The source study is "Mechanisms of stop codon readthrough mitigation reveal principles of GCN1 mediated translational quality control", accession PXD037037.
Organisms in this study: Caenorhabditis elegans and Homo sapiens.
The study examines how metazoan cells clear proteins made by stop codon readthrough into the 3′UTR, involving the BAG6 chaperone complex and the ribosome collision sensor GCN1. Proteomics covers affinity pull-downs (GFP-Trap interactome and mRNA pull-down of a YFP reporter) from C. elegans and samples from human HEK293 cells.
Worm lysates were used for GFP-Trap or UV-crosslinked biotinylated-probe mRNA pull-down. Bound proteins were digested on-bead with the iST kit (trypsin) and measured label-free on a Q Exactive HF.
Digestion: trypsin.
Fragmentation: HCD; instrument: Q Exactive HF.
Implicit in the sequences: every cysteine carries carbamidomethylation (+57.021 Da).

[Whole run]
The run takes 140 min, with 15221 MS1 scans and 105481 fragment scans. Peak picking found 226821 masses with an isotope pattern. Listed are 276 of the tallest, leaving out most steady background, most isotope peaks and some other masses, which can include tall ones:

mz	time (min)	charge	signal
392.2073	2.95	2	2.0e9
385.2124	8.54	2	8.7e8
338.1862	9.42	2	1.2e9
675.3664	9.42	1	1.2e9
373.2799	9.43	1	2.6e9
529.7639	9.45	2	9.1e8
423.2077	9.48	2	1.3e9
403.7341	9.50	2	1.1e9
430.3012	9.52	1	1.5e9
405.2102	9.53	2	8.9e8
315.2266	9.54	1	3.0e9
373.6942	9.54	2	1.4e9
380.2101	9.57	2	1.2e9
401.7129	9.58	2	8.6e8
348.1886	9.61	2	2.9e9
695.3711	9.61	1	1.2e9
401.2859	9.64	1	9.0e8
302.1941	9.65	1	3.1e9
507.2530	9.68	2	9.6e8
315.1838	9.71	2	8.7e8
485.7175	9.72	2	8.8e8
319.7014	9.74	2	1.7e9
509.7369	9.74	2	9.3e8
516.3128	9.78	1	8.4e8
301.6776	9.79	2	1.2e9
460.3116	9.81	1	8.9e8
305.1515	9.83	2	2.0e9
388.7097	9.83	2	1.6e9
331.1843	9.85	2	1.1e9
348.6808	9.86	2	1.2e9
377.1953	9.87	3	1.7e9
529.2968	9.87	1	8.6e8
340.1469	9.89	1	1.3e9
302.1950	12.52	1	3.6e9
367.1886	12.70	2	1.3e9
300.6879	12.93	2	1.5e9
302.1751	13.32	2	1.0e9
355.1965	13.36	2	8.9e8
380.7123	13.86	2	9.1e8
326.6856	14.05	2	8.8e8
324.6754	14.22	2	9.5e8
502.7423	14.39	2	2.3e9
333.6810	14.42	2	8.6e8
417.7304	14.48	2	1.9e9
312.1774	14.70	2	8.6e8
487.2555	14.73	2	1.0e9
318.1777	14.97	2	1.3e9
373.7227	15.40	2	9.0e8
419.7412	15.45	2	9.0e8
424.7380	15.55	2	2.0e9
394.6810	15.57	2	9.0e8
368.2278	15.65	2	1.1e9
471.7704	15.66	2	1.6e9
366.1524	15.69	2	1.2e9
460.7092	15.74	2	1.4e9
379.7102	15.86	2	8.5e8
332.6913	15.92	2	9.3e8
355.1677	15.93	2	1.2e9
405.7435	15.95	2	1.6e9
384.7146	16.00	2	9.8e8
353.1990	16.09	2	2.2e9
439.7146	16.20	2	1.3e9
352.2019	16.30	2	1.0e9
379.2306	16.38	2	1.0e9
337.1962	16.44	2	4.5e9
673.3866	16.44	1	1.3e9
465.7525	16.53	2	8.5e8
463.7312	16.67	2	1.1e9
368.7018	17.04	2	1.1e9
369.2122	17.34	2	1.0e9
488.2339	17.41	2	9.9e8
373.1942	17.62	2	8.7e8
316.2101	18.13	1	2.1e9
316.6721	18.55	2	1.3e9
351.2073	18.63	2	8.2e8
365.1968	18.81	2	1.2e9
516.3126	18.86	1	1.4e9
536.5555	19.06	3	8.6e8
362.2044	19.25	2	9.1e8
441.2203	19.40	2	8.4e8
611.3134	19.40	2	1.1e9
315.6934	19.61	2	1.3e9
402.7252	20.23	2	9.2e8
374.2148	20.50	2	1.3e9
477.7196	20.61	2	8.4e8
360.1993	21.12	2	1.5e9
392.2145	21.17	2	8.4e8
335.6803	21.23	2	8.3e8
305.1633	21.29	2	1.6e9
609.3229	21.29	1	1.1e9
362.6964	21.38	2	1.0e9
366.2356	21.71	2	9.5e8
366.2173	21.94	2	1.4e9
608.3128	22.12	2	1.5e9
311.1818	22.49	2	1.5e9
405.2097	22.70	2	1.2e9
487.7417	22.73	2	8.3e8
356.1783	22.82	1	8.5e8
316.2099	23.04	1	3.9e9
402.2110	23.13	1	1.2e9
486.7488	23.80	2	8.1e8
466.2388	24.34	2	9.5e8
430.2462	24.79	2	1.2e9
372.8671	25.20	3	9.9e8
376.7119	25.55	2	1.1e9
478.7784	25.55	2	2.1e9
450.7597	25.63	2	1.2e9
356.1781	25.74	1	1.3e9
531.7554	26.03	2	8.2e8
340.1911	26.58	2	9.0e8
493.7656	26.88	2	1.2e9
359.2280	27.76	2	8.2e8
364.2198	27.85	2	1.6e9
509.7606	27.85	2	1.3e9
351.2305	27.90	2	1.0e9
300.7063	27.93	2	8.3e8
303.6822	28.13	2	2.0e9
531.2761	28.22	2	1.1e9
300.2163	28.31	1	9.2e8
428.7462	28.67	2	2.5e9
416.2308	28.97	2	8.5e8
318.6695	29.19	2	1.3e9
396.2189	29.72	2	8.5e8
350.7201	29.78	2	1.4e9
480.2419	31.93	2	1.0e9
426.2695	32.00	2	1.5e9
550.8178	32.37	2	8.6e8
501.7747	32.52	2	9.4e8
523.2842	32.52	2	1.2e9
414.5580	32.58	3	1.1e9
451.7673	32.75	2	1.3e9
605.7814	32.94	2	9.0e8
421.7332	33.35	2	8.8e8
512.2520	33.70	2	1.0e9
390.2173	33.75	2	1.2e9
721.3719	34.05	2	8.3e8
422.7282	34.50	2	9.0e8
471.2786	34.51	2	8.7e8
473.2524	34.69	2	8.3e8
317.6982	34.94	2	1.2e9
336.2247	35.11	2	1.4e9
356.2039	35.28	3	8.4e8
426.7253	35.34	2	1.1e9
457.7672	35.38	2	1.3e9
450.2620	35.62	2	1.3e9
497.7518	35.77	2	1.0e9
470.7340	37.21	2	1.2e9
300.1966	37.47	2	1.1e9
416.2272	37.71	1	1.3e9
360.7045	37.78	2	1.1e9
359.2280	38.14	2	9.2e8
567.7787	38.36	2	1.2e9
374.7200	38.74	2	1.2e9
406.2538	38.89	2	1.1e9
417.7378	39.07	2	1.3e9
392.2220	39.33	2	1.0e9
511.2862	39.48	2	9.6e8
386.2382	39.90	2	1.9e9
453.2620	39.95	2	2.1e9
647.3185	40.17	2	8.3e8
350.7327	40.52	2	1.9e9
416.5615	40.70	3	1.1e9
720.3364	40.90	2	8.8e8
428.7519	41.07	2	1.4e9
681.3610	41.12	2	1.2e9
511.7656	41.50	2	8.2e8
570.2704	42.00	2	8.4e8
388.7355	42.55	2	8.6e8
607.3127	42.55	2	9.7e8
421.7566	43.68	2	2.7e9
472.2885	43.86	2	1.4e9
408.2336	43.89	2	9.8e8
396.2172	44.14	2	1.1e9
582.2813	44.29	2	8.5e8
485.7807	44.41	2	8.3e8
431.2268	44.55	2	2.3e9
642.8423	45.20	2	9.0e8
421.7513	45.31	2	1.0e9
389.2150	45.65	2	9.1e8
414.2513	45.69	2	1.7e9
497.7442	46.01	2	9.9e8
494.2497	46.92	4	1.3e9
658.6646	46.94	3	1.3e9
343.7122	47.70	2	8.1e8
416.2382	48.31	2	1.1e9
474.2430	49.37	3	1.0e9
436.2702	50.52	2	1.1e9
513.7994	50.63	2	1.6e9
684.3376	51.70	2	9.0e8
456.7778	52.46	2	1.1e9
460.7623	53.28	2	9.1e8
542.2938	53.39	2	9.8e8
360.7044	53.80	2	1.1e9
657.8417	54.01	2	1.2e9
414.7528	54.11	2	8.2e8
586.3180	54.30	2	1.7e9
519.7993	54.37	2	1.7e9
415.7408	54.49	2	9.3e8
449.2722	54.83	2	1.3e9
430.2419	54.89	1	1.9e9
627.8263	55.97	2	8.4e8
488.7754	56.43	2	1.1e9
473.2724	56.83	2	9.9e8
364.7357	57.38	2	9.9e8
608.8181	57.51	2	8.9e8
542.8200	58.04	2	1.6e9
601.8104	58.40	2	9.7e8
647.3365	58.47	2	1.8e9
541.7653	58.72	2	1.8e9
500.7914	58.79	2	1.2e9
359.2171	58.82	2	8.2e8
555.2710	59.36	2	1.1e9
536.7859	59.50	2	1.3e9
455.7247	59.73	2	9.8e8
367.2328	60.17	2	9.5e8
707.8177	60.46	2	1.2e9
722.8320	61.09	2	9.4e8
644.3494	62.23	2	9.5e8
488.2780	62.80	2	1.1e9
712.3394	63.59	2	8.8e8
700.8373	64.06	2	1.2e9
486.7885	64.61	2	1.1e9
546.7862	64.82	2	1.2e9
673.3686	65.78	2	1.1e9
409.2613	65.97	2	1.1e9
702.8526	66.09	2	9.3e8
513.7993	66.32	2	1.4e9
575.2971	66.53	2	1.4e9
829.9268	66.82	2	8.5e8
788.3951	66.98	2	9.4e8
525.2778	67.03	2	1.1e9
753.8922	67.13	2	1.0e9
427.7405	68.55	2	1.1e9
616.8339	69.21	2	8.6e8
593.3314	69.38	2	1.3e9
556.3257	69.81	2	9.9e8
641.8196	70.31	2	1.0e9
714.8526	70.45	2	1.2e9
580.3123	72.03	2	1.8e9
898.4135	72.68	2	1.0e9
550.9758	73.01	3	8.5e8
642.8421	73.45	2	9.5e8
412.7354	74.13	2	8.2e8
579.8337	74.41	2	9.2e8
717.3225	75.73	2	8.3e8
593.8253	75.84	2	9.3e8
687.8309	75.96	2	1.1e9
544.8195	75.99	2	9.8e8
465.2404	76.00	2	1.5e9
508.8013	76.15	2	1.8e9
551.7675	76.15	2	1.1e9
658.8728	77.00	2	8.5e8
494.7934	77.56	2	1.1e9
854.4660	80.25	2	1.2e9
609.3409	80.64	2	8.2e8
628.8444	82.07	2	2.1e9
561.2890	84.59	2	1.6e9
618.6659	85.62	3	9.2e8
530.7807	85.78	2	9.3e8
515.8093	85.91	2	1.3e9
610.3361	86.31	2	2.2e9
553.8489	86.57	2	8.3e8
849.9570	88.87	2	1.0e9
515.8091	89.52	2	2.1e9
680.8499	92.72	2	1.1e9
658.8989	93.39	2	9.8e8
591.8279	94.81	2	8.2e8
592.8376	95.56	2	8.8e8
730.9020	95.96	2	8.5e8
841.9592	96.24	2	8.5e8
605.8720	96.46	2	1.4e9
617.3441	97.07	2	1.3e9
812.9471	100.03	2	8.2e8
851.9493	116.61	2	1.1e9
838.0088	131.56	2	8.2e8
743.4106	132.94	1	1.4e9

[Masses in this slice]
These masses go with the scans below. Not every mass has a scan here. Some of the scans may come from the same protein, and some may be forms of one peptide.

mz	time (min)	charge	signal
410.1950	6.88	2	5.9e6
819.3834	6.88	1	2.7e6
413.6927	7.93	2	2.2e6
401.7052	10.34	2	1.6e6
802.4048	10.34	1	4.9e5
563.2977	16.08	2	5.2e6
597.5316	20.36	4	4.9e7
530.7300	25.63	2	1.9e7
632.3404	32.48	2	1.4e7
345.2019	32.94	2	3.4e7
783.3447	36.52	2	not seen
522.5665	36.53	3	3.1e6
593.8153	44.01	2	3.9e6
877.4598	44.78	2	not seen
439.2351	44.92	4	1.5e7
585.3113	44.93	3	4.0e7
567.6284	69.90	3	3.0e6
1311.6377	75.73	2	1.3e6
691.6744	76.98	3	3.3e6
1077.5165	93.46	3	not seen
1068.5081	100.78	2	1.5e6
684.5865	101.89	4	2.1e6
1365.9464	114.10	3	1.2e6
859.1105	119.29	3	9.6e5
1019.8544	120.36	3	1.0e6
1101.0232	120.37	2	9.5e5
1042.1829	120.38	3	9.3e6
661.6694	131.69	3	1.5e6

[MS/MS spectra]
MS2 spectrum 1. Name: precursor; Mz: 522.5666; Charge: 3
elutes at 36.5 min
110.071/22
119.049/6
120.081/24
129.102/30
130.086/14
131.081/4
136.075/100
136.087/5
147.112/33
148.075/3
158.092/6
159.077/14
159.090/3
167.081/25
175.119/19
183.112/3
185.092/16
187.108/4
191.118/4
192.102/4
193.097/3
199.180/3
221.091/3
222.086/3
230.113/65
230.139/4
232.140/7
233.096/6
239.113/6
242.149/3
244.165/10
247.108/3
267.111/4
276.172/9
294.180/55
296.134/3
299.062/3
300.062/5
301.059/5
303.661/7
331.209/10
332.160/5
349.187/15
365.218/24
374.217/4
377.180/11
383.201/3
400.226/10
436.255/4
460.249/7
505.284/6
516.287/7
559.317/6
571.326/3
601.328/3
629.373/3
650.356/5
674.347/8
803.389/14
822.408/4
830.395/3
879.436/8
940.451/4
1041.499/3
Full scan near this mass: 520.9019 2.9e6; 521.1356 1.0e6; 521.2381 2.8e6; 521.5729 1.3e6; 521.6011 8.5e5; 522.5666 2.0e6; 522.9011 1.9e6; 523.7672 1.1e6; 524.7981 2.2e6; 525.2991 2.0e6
Peptide candidates:
1. EMYTTHEDVEVGR, 99%
Fragment annotation: imm. H = 110.071; imm. Y = 136.075; y1-NH3 = 158.092; y1 = 175.119; y2 = 232.140; a2 = 233.096; y3 = 331.209; y4 = 460.249; y5 = 559.317; y6 = 674.347; y7 = 803.389; y8 = 940.451; y9 = 1041.499

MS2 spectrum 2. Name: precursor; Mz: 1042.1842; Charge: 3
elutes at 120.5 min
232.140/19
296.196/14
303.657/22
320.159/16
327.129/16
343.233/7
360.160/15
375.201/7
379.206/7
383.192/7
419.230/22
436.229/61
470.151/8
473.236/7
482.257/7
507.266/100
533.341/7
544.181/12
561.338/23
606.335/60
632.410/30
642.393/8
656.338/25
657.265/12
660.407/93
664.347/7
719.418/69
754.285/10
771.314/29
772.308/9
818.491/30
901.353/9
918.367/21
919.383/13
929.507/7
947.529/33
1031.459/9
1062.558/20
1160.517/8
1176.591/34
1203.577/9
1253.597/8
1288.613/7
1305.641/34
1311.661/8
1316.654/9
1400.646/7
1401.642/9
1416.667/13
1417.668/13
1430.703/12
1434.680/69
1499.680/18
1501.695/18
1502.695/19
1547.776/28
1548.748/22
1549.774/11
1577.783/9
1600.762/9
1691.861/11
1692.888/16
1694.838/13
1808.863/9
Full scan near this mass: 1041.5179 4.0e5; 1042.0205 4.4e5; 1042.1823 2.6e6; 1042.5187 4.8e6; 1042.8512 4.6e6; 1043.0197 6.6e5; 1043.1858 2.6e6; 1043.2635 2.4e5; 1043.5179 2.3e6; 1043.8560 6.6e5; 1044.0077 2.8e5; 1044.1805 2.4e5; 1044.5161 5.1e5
Peptide candidates:
1. KITAFVPNDGCLNFIEENDEVLVAGFGR, 99%
Fragment annotation: y2 = 232.140; int TAF = 320.159; int PND = 327.129; b3 = 343.233; int LNF = 375.201; y3 = 379.206; int TAFV = 419.230; y4 = 436.229; y5 = 507.266; a5 = 533.341; int PNDGC = 544.181; b5 = 561.338; y6 = 606.335; a6 = 632.410; b6-H2O = 642.393; int PNDGCL = 657.265; b6 = 660.407; y7 = 719.418; y8 = 818.491; y9-H2O = 929.507; y9 = 947.529; y10 = 1062.558; y11 = 1176.591; b11 = 1203.577; y12-NH3 = 1288.613; y12 = 1305.641; b12 = 1316.654; y13-H2O = 1416.667; y13-NH3 = 1417.668; b13 = 1430.703; y13 = 1434.680; y14 = 1547.776; a14 = 1549.774; b14 = 1577.783; y15 = 1694.838; y16 = 1808.863

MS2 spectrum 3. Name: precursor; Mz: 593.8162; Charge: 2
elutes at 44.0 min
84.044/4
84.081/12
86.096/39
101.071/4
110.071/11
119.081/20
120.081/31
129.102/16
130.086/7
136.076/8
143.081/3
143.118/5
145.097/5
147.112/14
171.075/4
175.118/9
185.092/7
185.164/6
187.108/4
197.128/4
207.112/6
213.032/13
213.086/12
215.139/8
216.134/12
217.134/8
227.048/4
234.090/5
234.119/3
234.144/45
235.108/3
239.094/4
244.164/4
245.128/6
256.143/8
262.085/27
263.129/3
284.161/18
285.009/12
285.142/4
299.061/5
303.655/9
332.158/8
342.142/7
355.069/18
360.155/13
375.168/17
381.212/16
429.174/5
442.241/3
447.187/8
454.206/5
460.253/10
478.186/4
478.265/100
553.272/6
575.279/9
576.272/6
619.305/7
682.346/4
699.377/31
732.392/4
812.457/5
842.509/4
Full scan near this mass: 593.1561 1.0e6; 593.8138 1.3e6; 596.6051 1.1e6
Peptide candidates:
1. TCLIPNQNVK, 90%
Fragment annotation: imm. Q-NH3 = 84.044; imm. K-NH3 = 84.081; imm. L/I = 86.096; imm. Q = 101.071; y1-H2O = 129.102; y1-NH3 = 130.086; y1 = 147.112; a2 = 234.090; b2 = 262.085; b3 = 375.168; int PNQN = 454.206; int PNQNV = 553.272; y6-NH3 = 682.346; y6 = 699.377; y7 = 812.457

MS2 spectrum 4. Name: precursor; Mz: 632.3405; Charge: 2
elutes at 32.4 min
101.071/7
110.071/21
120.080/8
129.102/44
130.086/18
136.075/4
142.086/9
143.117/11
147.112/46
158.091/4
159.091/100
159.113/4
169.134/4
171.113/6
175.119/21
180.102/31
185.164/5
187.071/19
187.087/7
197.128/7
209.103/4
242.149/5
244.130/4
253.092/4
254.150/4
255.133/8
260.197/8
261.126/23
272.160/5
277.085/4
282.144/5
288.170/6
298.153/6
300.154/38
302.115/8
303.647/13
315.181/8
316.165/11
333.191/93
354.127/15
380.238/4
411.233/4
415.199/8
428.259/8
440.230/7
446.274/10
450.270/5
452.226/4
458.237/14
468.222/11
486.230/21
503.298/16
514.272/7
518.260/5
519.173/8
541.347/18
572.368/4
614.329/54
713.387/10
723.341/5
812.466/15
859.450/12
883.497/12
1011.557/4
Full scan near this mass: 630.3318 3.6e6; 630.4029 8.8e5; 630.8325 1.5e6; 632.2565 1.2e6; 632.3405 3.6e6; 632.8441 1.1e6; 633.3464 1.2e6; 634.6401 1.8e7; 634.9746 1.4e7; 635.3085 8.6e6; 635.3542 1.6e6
Peptide candidates: unassigned

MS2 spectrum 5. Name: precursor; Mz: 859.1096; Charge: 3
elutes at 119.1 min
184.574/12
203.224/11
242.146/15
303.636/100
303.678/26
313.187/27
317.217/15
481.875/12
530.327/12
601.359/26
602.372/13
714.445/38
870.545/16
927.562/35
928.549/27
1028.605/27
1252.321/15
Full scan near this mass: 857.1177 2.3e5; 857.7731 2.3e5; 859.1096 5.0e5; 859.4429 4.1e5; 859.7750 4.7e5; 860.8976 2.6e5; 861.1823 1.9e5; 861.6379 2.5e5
Peptide candidates:
1. IGAAIQEELGYNCQTGGVIAEILR, 90%
Fragment annotation: b3 = 242.146; b4 = 313.187; y4 = 530.327; y5 = 601.359; y6 = 714.445; y8 = 870.545; y9 = 927.562; y10 = 1028.605

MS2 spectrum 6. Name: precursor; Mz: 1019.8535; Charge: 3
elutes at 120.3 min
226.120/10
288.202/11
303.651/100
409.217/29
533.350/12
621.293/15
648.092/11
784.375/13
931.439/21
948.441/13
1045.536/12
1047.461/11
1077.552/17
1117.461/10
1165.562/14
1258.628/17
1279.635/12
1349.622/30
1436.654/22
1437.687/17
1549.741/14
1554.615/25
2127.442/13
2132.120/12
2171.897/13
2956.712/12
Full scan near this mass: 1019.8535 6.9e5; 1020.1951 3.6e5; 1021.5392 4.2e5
Peptide candidates:
1. ALFPTEIHSGLLEVISPSPHFYPDFSR as its M+1 isotope, 90%
Fragment annotation: y3 = 409.217; y5 = 621.293; y6 = 784.375; y7 = 931.439; y9 = 1165.562; y11 = 1349.622; y12 = 1436.654; y13 = 1549.741

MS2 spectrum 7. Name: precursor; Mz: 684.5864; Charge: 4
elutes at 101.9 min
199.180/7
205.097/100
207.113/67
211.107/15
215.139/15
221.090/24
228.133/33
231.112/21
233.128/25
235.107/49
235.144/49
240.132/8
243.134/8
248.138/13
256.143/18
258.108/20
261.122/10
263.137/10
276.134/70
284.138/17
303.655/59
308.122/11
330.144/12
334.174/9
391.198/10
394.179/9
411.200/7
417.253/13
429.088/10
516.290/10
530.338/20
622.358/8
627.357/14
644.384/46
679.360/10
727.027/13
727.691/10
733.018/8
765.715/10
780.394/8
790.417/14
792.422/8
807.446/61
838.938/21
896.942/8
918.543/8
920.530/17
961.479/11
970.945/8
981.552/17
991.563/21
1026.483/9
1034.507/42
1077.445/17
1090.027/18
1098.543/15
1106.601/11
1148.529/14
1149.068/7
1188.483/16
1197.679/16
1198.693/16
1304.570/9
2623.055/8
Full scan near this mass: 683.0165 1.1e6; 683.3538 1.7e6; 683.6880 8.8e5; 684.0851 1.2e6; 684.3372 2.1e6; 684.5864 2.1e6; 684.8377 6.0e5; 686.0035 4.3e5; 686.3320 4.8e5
Peptide candidates:
1. GFAYVQFEDVRDAEDALYNLNRK as its M+2 isotope, 99%
Fragment annotation: b2 = 205.097; int AY-CO = 207.113; int VQ = 228.133; int AY = 235.107; int YV-CO = 235.144; a3 = 248.138; int YV = 263.137; b3 = 276.134; int AYV = 334.174; int YVQ = 391.198; y3 = 417.253; y4 = 530.338; y5-NH3 = 627.357; y5 = 644.384; y19³⁺ = 765.715; y13-H2O²⁺ = 780.394; y6-NH3 = 790.417; y6 = 807.446; y14²⁺ = 838.938; y7 = 920.530; y8 = 991.563; y17²⁺ = 1034.507; y18-NH3²⁺ = 1090.027; y18²⁺ = 1098.543; y9 = 1106.601

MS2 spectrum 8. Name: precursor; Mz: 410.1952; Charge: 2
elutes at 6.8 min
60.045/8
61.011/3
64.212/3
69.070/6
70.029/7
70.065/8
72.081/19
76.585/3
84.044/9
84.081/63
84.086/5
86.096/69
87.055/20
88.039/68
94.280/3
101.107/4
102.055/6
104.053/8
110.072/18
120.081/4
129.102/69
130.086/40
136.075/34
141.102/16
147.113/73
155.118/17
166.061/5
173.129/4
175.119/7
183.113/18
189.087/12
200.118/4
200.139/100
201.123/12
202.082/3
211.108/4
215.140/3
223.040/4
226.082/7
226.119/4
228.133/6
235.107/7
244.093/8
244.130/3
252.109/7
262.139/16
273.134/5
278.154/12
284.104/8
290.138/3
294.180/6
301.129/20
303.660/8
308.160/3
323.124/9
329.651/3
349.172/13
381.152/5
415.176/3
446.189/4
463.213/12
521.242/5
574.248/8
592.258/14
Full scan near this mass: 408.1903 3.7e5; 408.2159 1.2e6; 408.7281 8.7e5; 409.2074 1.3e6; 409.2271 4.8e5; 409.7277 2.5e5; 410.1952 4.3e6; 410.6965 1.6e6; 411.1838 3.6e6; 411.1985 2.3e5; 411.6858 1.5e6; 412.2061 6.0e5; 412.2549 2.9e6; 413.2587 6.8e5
Peptide candidates:
1. NIENSDK, 95%
Fragment annotation: imm. S = 60.045; imm. E-H2O = 84.044; imm. K-NH3 = 84.081; imm. L/I = 86.096; a1 = 87.055; imm. D = 88.039; imm. K = 101.107; imm. E = 102.055; y1-H2O = 129.102; y1-NH3 = 130.086; y1 = 147.113; a2 = 200.139; b2-NH3 = 211.108; b2 = 228.133; y2-H2O = 244.130; y2 = 262.139; y3 = 349.172; y4-NH3 = 446.189; y4 = 463.213; y5-H2O = 574.248; y5 = 592.258

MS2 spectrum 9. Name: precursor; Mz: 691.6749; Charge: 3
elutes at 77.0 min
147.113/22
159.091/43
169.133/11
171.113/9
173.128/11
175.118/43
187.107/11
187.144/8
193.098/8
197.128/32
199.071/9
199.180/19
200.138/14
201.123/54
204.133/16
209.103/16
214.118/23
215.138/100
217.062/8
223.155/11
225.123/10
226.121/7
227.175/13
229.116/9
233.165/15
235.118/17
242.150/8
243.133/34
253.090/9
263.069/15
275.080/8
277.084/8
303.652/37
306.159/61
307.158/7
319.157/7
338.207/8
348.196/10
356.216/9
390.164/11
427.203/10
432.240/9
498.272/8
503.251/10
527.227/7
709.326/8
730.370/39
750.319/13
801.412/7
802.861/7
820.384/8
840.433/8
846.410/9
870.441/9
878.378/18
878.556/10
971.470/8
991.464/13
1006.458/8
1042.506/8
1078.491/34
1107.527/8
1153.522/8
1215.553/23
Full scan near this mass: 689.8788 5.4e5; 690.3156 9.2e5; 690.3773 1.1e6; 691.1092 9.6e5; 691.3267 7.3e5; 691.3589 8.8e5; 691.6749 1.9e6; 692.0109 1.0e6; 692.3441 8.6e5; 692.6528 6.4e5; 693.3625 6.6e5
Peptide candidates:
1. EILLEM[Oxidation]IHSIQNSQDMR, 99%
Fragment annotation: y1 = 175.118; a2 = 215.138; b2-H2O = 225.123; b2 = 243.133; y2 = 306.159; b3-H2O = 338.207; b3 = 356.216; b8²⁺ = 498.272; int LLEM[Oxidation] = 503.251; int EM[Oxidation]IH = 527.227; y6 = 750.319; y13²⁺ = 802.861; y7 = 878.378; y8 = 991.464; y9 = 1078.491; y10 = 1215.553

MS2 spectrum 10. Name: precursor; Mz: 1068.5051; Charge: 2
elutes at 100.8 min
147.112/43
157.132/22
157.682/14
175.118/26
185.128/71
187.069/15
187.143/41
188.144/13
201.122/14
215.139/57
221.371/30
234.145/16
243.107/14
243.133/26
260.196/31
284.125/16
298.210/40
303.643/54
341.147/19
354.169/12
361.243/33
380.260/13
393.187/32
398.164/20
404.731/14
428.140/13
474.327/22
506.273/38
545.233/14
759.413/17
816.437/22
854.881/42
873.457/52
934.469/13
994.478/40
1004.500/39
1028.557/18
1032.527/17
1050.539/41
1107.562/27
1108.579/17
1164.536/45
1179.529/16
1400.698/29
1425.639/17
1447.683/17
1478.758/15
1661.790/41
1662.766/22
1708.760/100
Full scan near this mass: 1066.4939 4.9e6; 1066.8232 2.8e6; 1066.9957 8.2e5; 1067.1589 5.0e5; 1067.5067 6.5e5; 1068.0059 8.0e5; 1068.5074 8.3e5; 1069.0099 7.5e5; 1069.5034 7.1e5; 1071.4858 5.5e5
Peptide candidates:
1. LALEPGENFCMGGPGVIMSR as its M+1 isotope, 99%
Fragment annotation: a2 = 157.132; y1 = 175.118; b2 = 185.128; int EPG = 284.125; b3 = 298.210; y3 = 393.187; int PGEN = 398.164; y4 = 506.273; int PGENF = 545.233; y7 = 759.413; y8 = 816.437; y16²⁺ = 854.881; y9 = 873.457; y10 = 1004.500; y11 = 1164.536; y13 = 1425.639; y16 = 1708.760

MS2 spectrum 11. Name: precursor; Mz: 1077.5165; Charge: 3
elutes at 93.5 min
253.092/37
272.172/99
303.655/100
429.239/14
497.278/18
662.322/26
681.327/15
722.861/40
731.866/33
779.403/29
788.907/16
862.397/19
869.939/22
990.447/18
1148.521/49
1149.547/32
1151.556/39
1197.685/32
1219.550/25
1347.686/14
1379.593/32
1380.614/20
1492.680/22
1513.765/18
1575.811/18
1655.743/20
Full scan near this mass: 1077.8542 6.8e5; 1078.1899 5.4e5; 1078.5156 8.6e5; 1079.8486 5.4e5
Peptide candidates:
1. DHLGDNRTELPLTLYLCAGTQAESAQSNR, 90%
Fragment annotation: b2 = 253.092; y6 = 662.322; b13-H2O²⁺ = 722.861; b13²⁺ = 731.866; b14-H2O²⁺ = 779.403; y8 = 862.397; b15²⁺ = 869.939; y9 = 990.447; y11 = 1148.521; b10 = 1151.556; y12 = 1219.550; y13 = 1379.593; y14 = 1492.680; b14 = 1575.811; y15 = 1655.743

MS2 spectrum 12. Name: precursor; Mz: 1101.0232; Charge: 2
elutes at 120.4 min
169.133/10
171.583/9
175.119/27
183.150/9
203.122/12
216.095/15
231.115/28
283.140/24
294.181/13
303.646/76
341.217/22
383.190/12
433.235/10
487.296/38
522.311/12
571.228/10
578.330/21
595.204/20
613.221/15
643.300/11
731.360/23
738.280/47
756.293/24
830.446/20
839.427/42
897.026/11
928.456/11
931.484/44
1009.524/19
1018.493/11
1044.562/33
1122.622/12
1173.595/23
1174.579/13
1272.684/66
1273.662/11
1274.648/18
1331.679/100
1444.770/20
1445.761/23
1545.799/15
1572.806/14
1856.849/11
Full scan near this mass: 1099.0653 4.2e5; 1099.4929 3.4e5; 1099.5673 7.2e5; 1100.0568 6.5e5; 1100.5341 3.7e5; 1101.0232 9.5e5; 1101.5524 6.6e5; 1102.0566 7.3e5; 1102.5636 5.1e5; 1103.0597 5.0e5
Peptide candidates: no reliable match

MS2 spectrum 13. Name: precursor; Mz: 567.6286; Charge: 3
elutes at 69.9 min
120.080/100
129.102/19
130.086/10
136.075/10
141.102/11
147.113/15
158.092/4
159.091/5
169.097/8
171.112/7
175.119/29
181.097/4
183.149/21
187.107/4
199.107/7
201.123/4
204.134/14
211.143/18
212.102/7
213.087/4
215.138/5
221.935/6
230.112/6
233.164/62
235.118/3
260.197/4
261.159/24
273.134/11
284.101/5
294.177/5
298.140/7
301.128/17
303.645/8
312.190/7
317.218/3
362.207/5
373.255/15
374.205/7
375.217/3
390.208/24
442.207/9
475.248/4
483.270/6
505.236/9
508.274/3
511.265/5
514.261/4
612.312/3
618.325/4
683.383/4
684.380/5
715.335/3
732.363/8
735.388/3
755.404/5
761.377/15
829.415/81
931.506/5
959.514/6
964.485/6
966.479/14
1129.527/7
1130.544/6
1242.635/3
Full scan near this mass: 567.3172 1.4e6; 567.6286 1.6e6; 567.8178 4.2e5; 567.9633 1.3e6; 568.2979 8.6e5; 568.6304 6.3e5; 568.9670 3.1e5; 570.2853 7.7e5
Peptide candidates:
1. FLTPIYHPNIDSAGR, 99%
Fragment annotation: imm. F = 120.080; imm. Y = 136.075; y1-NH3 = 158.092; int TP-CO = 171.112; y1 = 175.119; int TP-H2O = 181.097; int PI-CO = 183.149; int TP = 199.107; int PI = 211.143; int PN = 212.102; int LT = 215.138; a2 = 233.164; int HP = 235.118; b2 = 261.159; int YH-CO = 273.134; int YH = 301.128; int LTP = 312.190; b3 = 362.207; int PIY = 374.205; y4 = 390.208; y5 = 505.236; int PIYH = 511.265; y6 = 618.325; y7-NH3 = 715.335; y7 = 732.363; y8 = 829.415; y9 = 966.479; y10 = 1129.527; y11 = 1242.635

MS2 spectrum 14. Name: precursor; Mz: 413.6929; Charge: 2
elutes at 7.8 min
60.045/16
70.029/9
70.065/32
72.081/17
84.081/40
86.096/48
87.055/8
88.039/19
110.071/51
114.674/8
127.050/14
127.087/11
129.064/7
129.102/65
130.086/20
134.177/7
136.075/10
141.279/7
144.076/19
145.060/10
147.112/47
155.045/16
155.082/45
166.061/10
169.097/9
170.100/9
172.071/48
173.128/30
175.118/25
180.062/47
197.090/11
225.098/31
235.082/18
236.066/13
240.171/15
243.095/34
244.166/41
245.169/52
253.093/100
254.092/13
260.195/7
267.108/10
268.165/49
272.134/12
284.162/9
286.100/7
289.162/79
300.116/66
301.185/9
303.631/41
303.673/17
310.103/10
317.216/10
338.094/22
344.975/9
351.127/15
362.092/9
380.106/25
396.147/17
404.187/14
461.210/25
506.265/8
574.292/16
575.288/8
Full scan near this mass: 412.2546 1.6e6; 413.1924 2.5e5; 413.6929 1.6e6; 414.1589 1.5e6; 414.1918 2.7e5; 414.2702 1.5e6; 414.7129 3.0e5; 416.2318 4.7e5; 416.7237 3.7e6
Peptide candidates:
1. DHLGDNR, 99%
Fragment annotation: imm. L/I = 86.096; imm. N = 87.055; a1 = 88.039; imm. H = 110.071; y1 = 175.118; a2 = 225.098; b2-H2O = 235.082; b2 = 253.093; y2-NH3 = 272.134; y2 = 289.162; y3 = 404.187; y4 = 461.210; y5 = 574.292

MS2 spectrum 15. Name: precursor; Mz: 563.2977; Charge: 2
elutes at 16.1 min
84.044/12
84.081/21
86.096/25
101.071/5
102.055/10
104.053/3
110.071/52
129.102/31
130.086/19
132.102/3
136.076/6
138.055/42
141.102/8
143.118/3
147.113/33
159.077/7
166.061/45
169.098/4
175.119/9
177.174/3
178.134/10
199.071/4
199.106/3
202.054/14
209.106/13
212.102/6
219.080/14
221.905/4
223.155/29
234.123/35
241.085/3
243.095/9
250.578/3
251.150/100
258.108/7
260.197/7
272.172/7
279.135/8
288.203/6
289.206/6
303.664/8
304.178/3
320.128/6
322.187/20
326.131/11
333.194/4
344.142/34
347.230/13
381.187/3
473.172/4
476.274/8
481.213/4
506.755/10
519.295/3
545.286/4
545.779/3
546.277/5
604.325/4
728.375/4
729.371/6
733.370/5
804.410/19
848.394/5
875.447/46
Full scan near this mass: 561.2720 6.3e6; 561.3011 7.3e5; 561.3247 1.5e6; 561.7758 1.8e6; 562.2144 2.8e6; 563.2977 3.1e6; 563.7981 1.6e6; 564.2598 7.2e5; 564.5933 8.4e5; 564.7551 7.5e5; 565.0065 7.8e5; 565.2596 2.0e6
Peptide candidates:
1. LHAAEQESLK, 99%
Fragment annotation: imm. E-H2O = 84.044; imm. K-NH3 = 84.081; imm. L/I = 86.096; imm. Q = 101.071; imm. E = 102.055; imm. H = 110.071; y1-H2O = 129.102; y1-NH3 = 130.086; y1 = 147.113; a2 = 223.155; b2 = 251.150; int EQ = 258.108; y2 = 260.197; b3-H2O = 304.178; b3 = 322.187; y3 = 347.230; b7-H2O²⁺ = 381.187; y4 = 476.274; y9²⁺ = 506.755; y5 = 604.325; y6 = 733.370; y7 = 804.410; b8-H2O = 848.394; y8 = 875.447

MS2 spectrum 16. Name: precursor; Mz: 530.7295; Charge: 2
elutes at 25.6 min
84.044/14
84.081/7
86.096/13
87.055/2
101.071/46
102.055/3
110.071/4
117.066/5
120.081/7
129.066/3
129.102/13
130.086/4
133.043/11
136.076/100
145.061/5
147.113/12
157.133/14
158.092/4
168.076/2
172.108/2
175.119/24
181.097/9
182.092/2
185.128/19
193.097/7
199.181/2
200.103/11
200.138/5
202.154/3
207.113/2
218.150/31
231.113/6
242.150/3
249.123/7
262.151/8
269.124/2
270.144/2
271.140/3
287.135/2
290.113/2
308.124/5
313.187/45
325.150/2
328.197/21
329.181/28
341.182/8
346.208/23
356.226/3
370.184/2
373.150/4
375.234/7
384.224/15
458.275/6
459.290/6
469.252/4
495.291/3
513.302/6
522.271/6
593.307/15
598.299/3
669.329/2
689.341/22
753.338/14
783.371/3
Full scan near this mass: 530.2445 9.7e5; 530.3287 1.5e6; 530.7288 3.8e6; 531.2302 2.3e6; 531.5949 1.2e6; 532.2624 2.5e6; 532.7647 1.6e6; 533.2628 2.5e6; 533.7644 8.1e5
Peptide candidates:
1. SGYCAM[Oxidation]ISR, 99%
Fragment annotation: imm. L/I = 86.096; a2 = 117.066; imm. C(cam) = 133.043; imm. Y = 136.076; b2 = 145.061; y1-NH3 = 158.092; y1 = 175.119; y2 = 262.151; b3-H2O = 290.113; b3 = 308.124; y3 = 375.234; y4-CH4SO = 458.275; y4 = 522.271; y5 = 593.307; y6-CH4SO = 689.341; y6 = 753.338

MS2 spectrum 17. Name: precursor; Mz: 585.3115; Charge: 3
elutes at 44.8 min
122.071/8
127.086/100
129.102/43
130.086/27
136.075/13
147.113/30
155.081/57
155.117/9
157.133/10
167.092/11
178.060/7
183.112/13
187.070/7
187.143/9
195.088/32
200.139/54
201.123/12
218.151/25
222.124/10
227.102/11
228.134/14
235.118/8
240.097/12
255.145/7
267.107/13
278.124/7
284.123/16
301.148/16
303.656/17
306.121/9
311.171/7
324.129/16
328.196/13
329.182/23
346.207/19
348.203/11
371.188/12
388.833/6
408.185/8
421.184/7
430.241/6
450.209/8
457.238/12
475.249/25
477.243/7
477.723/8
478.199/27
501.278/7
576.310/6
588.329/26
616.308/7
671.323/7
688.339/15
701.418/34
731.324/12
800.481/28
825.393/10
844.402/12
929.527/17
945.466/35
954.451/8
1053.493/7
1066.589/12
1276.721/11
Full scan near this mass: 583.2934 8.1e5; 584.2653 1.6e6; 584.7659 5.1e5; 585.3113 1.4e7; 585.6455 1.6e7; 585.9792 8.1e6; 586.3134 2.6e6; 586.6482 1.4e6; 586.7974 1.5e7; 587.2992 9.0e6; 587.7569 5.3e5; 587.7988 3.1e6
Peptide candidates:
1. GPEGHPLHEVLLEQAK, 99%
Fragment annotation: a2 = 127.086; y1-H2O = 129.102; y1-NH3 = 130.086; y1 = 147.113; b2 = 155.081; int GH-CO = 167.092; int EG = 187.070; int GH = 195.088; y2-H2O = 200.139; y2-NH3 = 201.123; y2 = 218.151; int PE = 227.102; int HP = 235.118; int HE = 267.107; b3 = 284.123; int EGH-H2O = 306.121; int EGH = 324.129; y3-H2O = 328.196; y3-NH3 = 329.182; y3 = 346.207; int HPL = 348.203; int LEQ = 371.188; int PEGH = 421.184; a5 = 450.209; y4-H2O = 457.238; y4 = 475.249; int PLHE = 477.243; b9²⁺ = 477.723; b5 = 478.199; int PLHEV = 576.310; y5 = 588.329; b7 = 688.339; y6 = 701.418; y7 = 800.481; b8 = 825.393; y8 = 929.527; b9 = 954.451; b10 = 1053.493; y9 = 1066.589; y11 = 1276.721

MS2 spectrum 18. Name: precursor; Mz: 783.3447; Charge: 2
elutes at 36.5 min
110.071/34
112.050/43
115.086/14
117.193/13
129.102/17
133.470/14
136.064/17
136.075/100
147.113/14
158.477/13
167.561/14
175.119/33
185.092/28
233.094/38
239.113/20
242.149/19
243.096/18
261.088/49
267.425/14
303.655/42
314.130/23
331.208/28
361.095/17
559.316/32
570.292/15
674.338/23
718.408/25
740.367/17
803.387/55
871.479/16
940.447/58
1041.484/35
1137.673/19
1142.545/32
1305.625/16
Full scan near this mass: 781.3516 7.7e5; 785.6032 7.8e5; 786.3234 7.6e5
Same neutral mass as scan 1, in a different charge state and at about the same time. Recurring here: that scan's y1, y3, y5, y6, y7, y8 and y9.
Peptide candidates:
1. EMYTTHEDVEVGR, 99%
Fragment annotation: imm. H = 110.071; imm. Y = 136.075; y1 = 175.119; a2 = 233.094; int TH = 239.113; b2 = 261.088; y3 = 331.208; y5 = 559.316; y6 = 674.338; y7 = 803.387; y8 = 940.447; y9 = 1041.484; y10 = 1142.545; y11 = 1305.625

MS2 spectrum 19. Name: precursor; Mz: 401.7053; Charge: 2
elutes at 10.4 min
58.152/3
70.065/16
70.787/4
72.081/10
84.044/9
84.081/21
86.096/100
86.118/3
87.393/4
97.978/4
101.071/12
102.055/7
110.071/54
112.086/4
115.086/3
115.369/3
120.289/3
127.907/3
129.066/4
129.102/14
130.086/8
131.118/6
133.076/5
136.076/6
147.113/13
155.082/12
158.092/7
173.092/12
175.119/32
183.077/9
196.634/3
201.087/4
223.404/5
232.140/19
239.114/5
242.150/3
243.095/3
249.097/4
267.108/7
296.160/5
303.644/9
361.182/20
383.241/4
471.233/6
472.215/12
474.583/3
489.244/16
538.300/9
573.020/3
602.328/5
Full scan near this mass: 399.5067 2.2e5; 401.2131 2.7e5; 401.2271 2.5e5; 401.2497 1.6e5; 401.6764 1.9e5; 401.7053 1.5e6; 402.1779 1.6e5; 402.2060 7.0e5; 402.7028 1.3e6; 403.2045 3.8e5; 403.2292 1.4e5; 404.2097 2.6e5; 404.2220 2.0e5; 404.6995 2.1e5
Peptide candidates:
1. EALQEGR, 90%
Fragment annotation: imm. E-H2O = 84.044; imm. L/I = 86.096; imm. Q = 101.071; a1 = 102.055; imm. R-NH3 = 112.086; y1-NH3 = 158.092; a2 = 173.092; y1 = 175.119; b2-H2O = 183.077; b2 = 201.087; y2 = 232.140; int LQ = 242.150; b3-H2O = 296.160; y3 = 361.182; y4-H2O = 471.233; y4-NH3 = 472.215; y4 = 489.244; y5 = 602.328

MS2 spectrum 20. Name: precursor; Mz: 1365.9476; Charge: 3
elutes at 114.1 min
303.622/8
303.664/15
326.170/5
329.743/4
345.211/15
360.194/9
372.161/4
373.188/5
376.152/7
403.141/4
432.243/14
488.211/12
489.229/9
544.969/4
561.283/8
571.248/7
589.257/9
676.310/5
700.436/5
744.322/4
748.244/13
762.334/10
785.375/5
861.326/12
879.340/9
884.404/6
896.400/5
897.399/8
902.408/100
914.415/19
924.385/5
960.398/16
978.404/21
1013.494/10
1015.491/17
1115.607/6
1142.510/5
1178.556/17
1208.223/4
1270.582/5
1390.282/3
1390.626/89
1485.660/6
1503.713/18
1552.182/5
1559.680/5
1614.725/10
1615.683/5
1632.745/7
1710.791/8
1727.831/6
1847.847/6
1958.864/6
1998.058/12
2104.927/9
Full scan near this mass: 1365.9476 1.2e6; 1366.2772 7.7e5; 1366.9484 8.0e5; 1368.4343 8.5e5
Peptide candidates:
1. SESGEEM[Oxidation]LVPFQDTPVEVEQNTELPDYLPEDESPTK as its M+1 isotope, 80%
2. SESGEEM[Oxidation]LVPFQ[Deamidated]DTPVEVEQNTELPDYLPEDESPTK, 5%
Fragment annotation for the first candidate: int PVE = 326.170; y3 = 345.211; int M[Oxidation]LV = 360.194; int PFQ = 373.188; int ESGE = 403.141; y4 = 432.243; int PFQD = 488.211; int LPDY = 489.229; y5 = 561.283; int PFQDT = 589.257; y6 = 676.310; b7-H2O = 748.244; b8-H2O = 861.326; b8 = 879.340; y8-H2O = 884.404; y8 = 902.408; b9-H2O = 960.398; b9 = 978.404; y9 = 1015.491; y10 = 1178.556; y12 = 1390.626; y13 = 1503.713; y14-H2O = 1614.725; y14 = 1632.745; y16 = 1847.847; y17-NH3 = 1958.864; y18 = 2104.927

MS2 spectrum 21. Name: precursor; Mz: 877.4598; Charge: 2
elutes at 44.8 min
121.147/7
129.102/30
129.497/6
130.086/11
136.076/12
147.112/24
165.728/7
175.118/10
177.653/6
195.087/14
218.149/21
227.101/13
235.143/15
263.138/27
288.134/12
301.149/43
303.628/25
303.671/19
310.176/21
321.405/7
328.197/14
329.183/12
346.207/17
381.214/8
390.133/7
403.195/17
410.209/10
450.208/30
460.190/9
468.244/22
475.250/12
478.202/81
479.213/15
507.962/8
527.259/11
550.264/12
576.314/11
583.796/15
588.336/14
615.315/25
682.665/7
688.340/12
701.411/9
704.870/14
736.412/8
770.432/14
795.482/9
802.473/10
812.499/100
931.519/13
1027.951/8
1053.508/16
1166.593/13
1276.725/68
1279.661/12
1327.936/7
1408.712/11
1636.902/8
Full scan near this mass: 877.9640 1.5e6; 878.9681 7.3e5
The same neutral mass as scan 17, at another charge and at about the same time. Recurring here: that scan's b10, y1, y2, y3, y4, y5, y6 and y11.
Peptide candidates:
1. GPEGHPLHEVLLEQAK, 99%
Fragment annotation: y1-H2O = 129.102; y1-NH3 = 130.086; y1 = 147.112; y2 = 218.149; y3-H2O = 328.197; y3-NH3 = 329.183; y3 = 346.207; a5 = 450.208; b5-H2O = 460.190; y4 = 475.250; b5 = 478.202; b10²⁺ = 527.259; int PLHEV = 576.314; b11²⁺ = 583.796; y5 = 588.336; b7 = 688.340; y6 = 701.411; b13²⁺ = 704.870; b10 = 1053.508; b11 = 1166.593; y11 = 1276.725; b12 = 1279.661; b13 = 1408.712

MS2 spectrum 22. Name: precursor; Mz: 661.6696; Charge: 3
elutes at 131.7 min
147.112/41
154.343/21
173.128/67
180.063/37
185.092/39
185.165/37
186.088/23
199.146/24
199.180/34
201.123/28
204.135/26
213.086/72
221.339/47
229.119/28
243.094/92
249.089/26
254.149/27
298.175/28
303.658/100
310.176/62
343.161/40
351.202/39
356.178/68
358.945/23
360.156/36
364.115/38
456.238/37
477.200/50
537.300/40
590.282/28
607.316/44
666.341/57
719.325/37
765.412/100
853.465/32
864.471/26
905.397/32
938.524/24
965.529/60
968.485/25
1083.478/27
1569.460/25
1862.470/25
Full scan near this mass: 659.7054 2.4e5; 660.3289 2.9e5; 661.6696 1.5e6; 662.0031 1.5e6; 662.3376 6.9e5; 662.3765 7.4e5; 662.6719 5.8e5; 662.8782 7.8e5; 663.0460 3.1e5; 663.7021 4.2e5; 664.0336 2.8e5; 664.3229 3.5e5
Peptide candidates:
1. M[Oxidation]TDLLEEGITVVENIYK, 99%
Fragment annotation: y1 = 147.112; b2-CH4SO = 185.092; b2 = 249.089; y2 = 310.176; int VEN = 343.161; b3 = 364.115; b4 = 477.200; y4 = 537.300; b5 = 590.282; y5 = 666.341; b6 = 719.325; y6 = 765.412; y7 = 864.471; b8 = 905.397; y8 = 965.529

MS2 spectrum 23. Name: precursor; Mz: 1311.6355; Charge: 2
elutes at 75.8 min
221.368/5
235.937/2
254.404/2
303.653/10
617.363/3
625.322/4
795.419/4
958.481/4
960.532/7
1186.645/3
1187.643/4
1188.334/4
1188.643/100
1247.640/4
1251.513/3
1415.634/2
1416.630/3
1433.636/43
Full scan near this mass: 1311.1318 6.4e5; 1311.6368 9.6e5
Peptide candidates: no peptide assigned

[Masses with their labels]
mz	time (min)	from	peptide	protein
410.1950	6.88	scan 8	NIENSDK	BAG2
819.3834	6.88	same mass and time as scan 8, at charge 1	NIENSDK	BAG2
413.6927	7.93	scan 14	DHLGDNR	GRWD1
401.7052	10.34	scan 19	EALQEGR	MGAT4B
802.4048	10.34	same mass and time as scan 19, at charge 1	EALQEGR	MGAT4B
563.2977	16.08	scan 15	LHAAEQESLK	MGAT4B
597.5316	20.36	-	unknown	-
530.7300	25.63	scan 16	SGYCAM[Oxidation]ISR	NDUFAF1
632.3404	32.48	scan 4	unknown	-
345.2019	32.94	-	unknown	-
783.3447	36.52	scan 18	EMYTTHEDVEVGR	CHSY1 (or a close relative)
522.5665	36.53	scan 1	EMYTTHEDVEVGR	CHSY1 (or a close relative)
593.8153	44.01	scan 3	TCLIPNQNVK	CHSY1
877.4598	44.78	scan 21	GPEGHPLHEVLLEQAK	NDUFAF1
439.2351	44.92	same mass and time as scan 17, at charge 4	GPEGHPLHEVLLEQAK	NDUFAF1
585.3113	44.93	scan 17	GPEGHPLHEVLLEQAK	NDUFAF1
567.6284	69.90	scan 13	FLTPIYHPNIDSAGR	UBE2T
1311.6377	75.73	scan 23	unknown	-
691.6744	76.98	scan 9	EILLEM[Oxidation]IHSIQNSQDMR	BAG2
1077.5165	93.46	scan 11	DHLGDNRTELPLTLYLCAGTQAESAQSNR	GRWD1
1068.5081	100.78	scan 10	LALEPGENFCMGGPGVIMSR as its M+1 isotope	CHSY1
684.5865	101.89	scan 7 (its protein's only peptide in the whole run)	GFAYVQFEDVRDAEDALYNLNRK as its M+2 isotope	SRSF12 (rests on one peptide)
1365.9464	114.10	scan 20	SESGEEM[Oxidation]LVPFQDTPVEVEQNTELPDYLPEDESPTK as its M+1 isotope (uncertain)	ARMC1
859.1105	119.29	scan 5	IGAAIQEELGYNCQTGGVIAEILR	NOP56
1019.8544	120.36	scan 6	ALFPTEIHSGLLEVISPSPHFYPDFSR as its M+1 isotope	MGAT4B
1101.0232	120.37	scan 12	unknown	-
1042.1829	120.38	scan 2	KITAFVPNDGCLNFIEENDEVLVAGFGR	RPS23
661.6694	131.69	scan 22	M[Oxidation]TDLLEEGITVVENIYK	STXBP3

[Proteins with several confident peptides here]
- Scans 1, 3, 10 and 18: 3 peptides of Chondroitin sulfate synthase 1 (CHSY1, Q86X52, Homo sapiens). These scans cover residues 210-229, 245-257 and 557-566 of its 802 residues. 1 of the peptides could also come from a close relative.
- Scans 6, 15 and 19: 3 peptides of Alpha-1,3-mannosyl-glycoprotein 4-beta-N-acetylglucosaminyltransferase B (MGAT4B, Q9UQ53, Homo sapiens). These scans cover residues 50-59, 201-227 and 481-487 of its 548 residues.
- Scans 8 and 9: 2 peptides of BAG family molecular chaperone regulator 2 (BAG2, O95816, Homo sapiens). These scans cover residues 54-70 and 180-186 of its 211 residues.
- Scans 11 and 14: 2 peptides of Glutamate-rich WD repeat-containing protein 1 (GRWD1, Q9BQ67, Homo sapiens). These scans cover residues 74-102 of its 446 residues.
- Scans 16, 17 and 21: 2 peptides of Complex I intermediate-associated protein 30, mitochondrial (NDUFAF1, Q9Y375, Homo sapiens). These scans cover residues 107-122 and 180-188 of its 327 residues.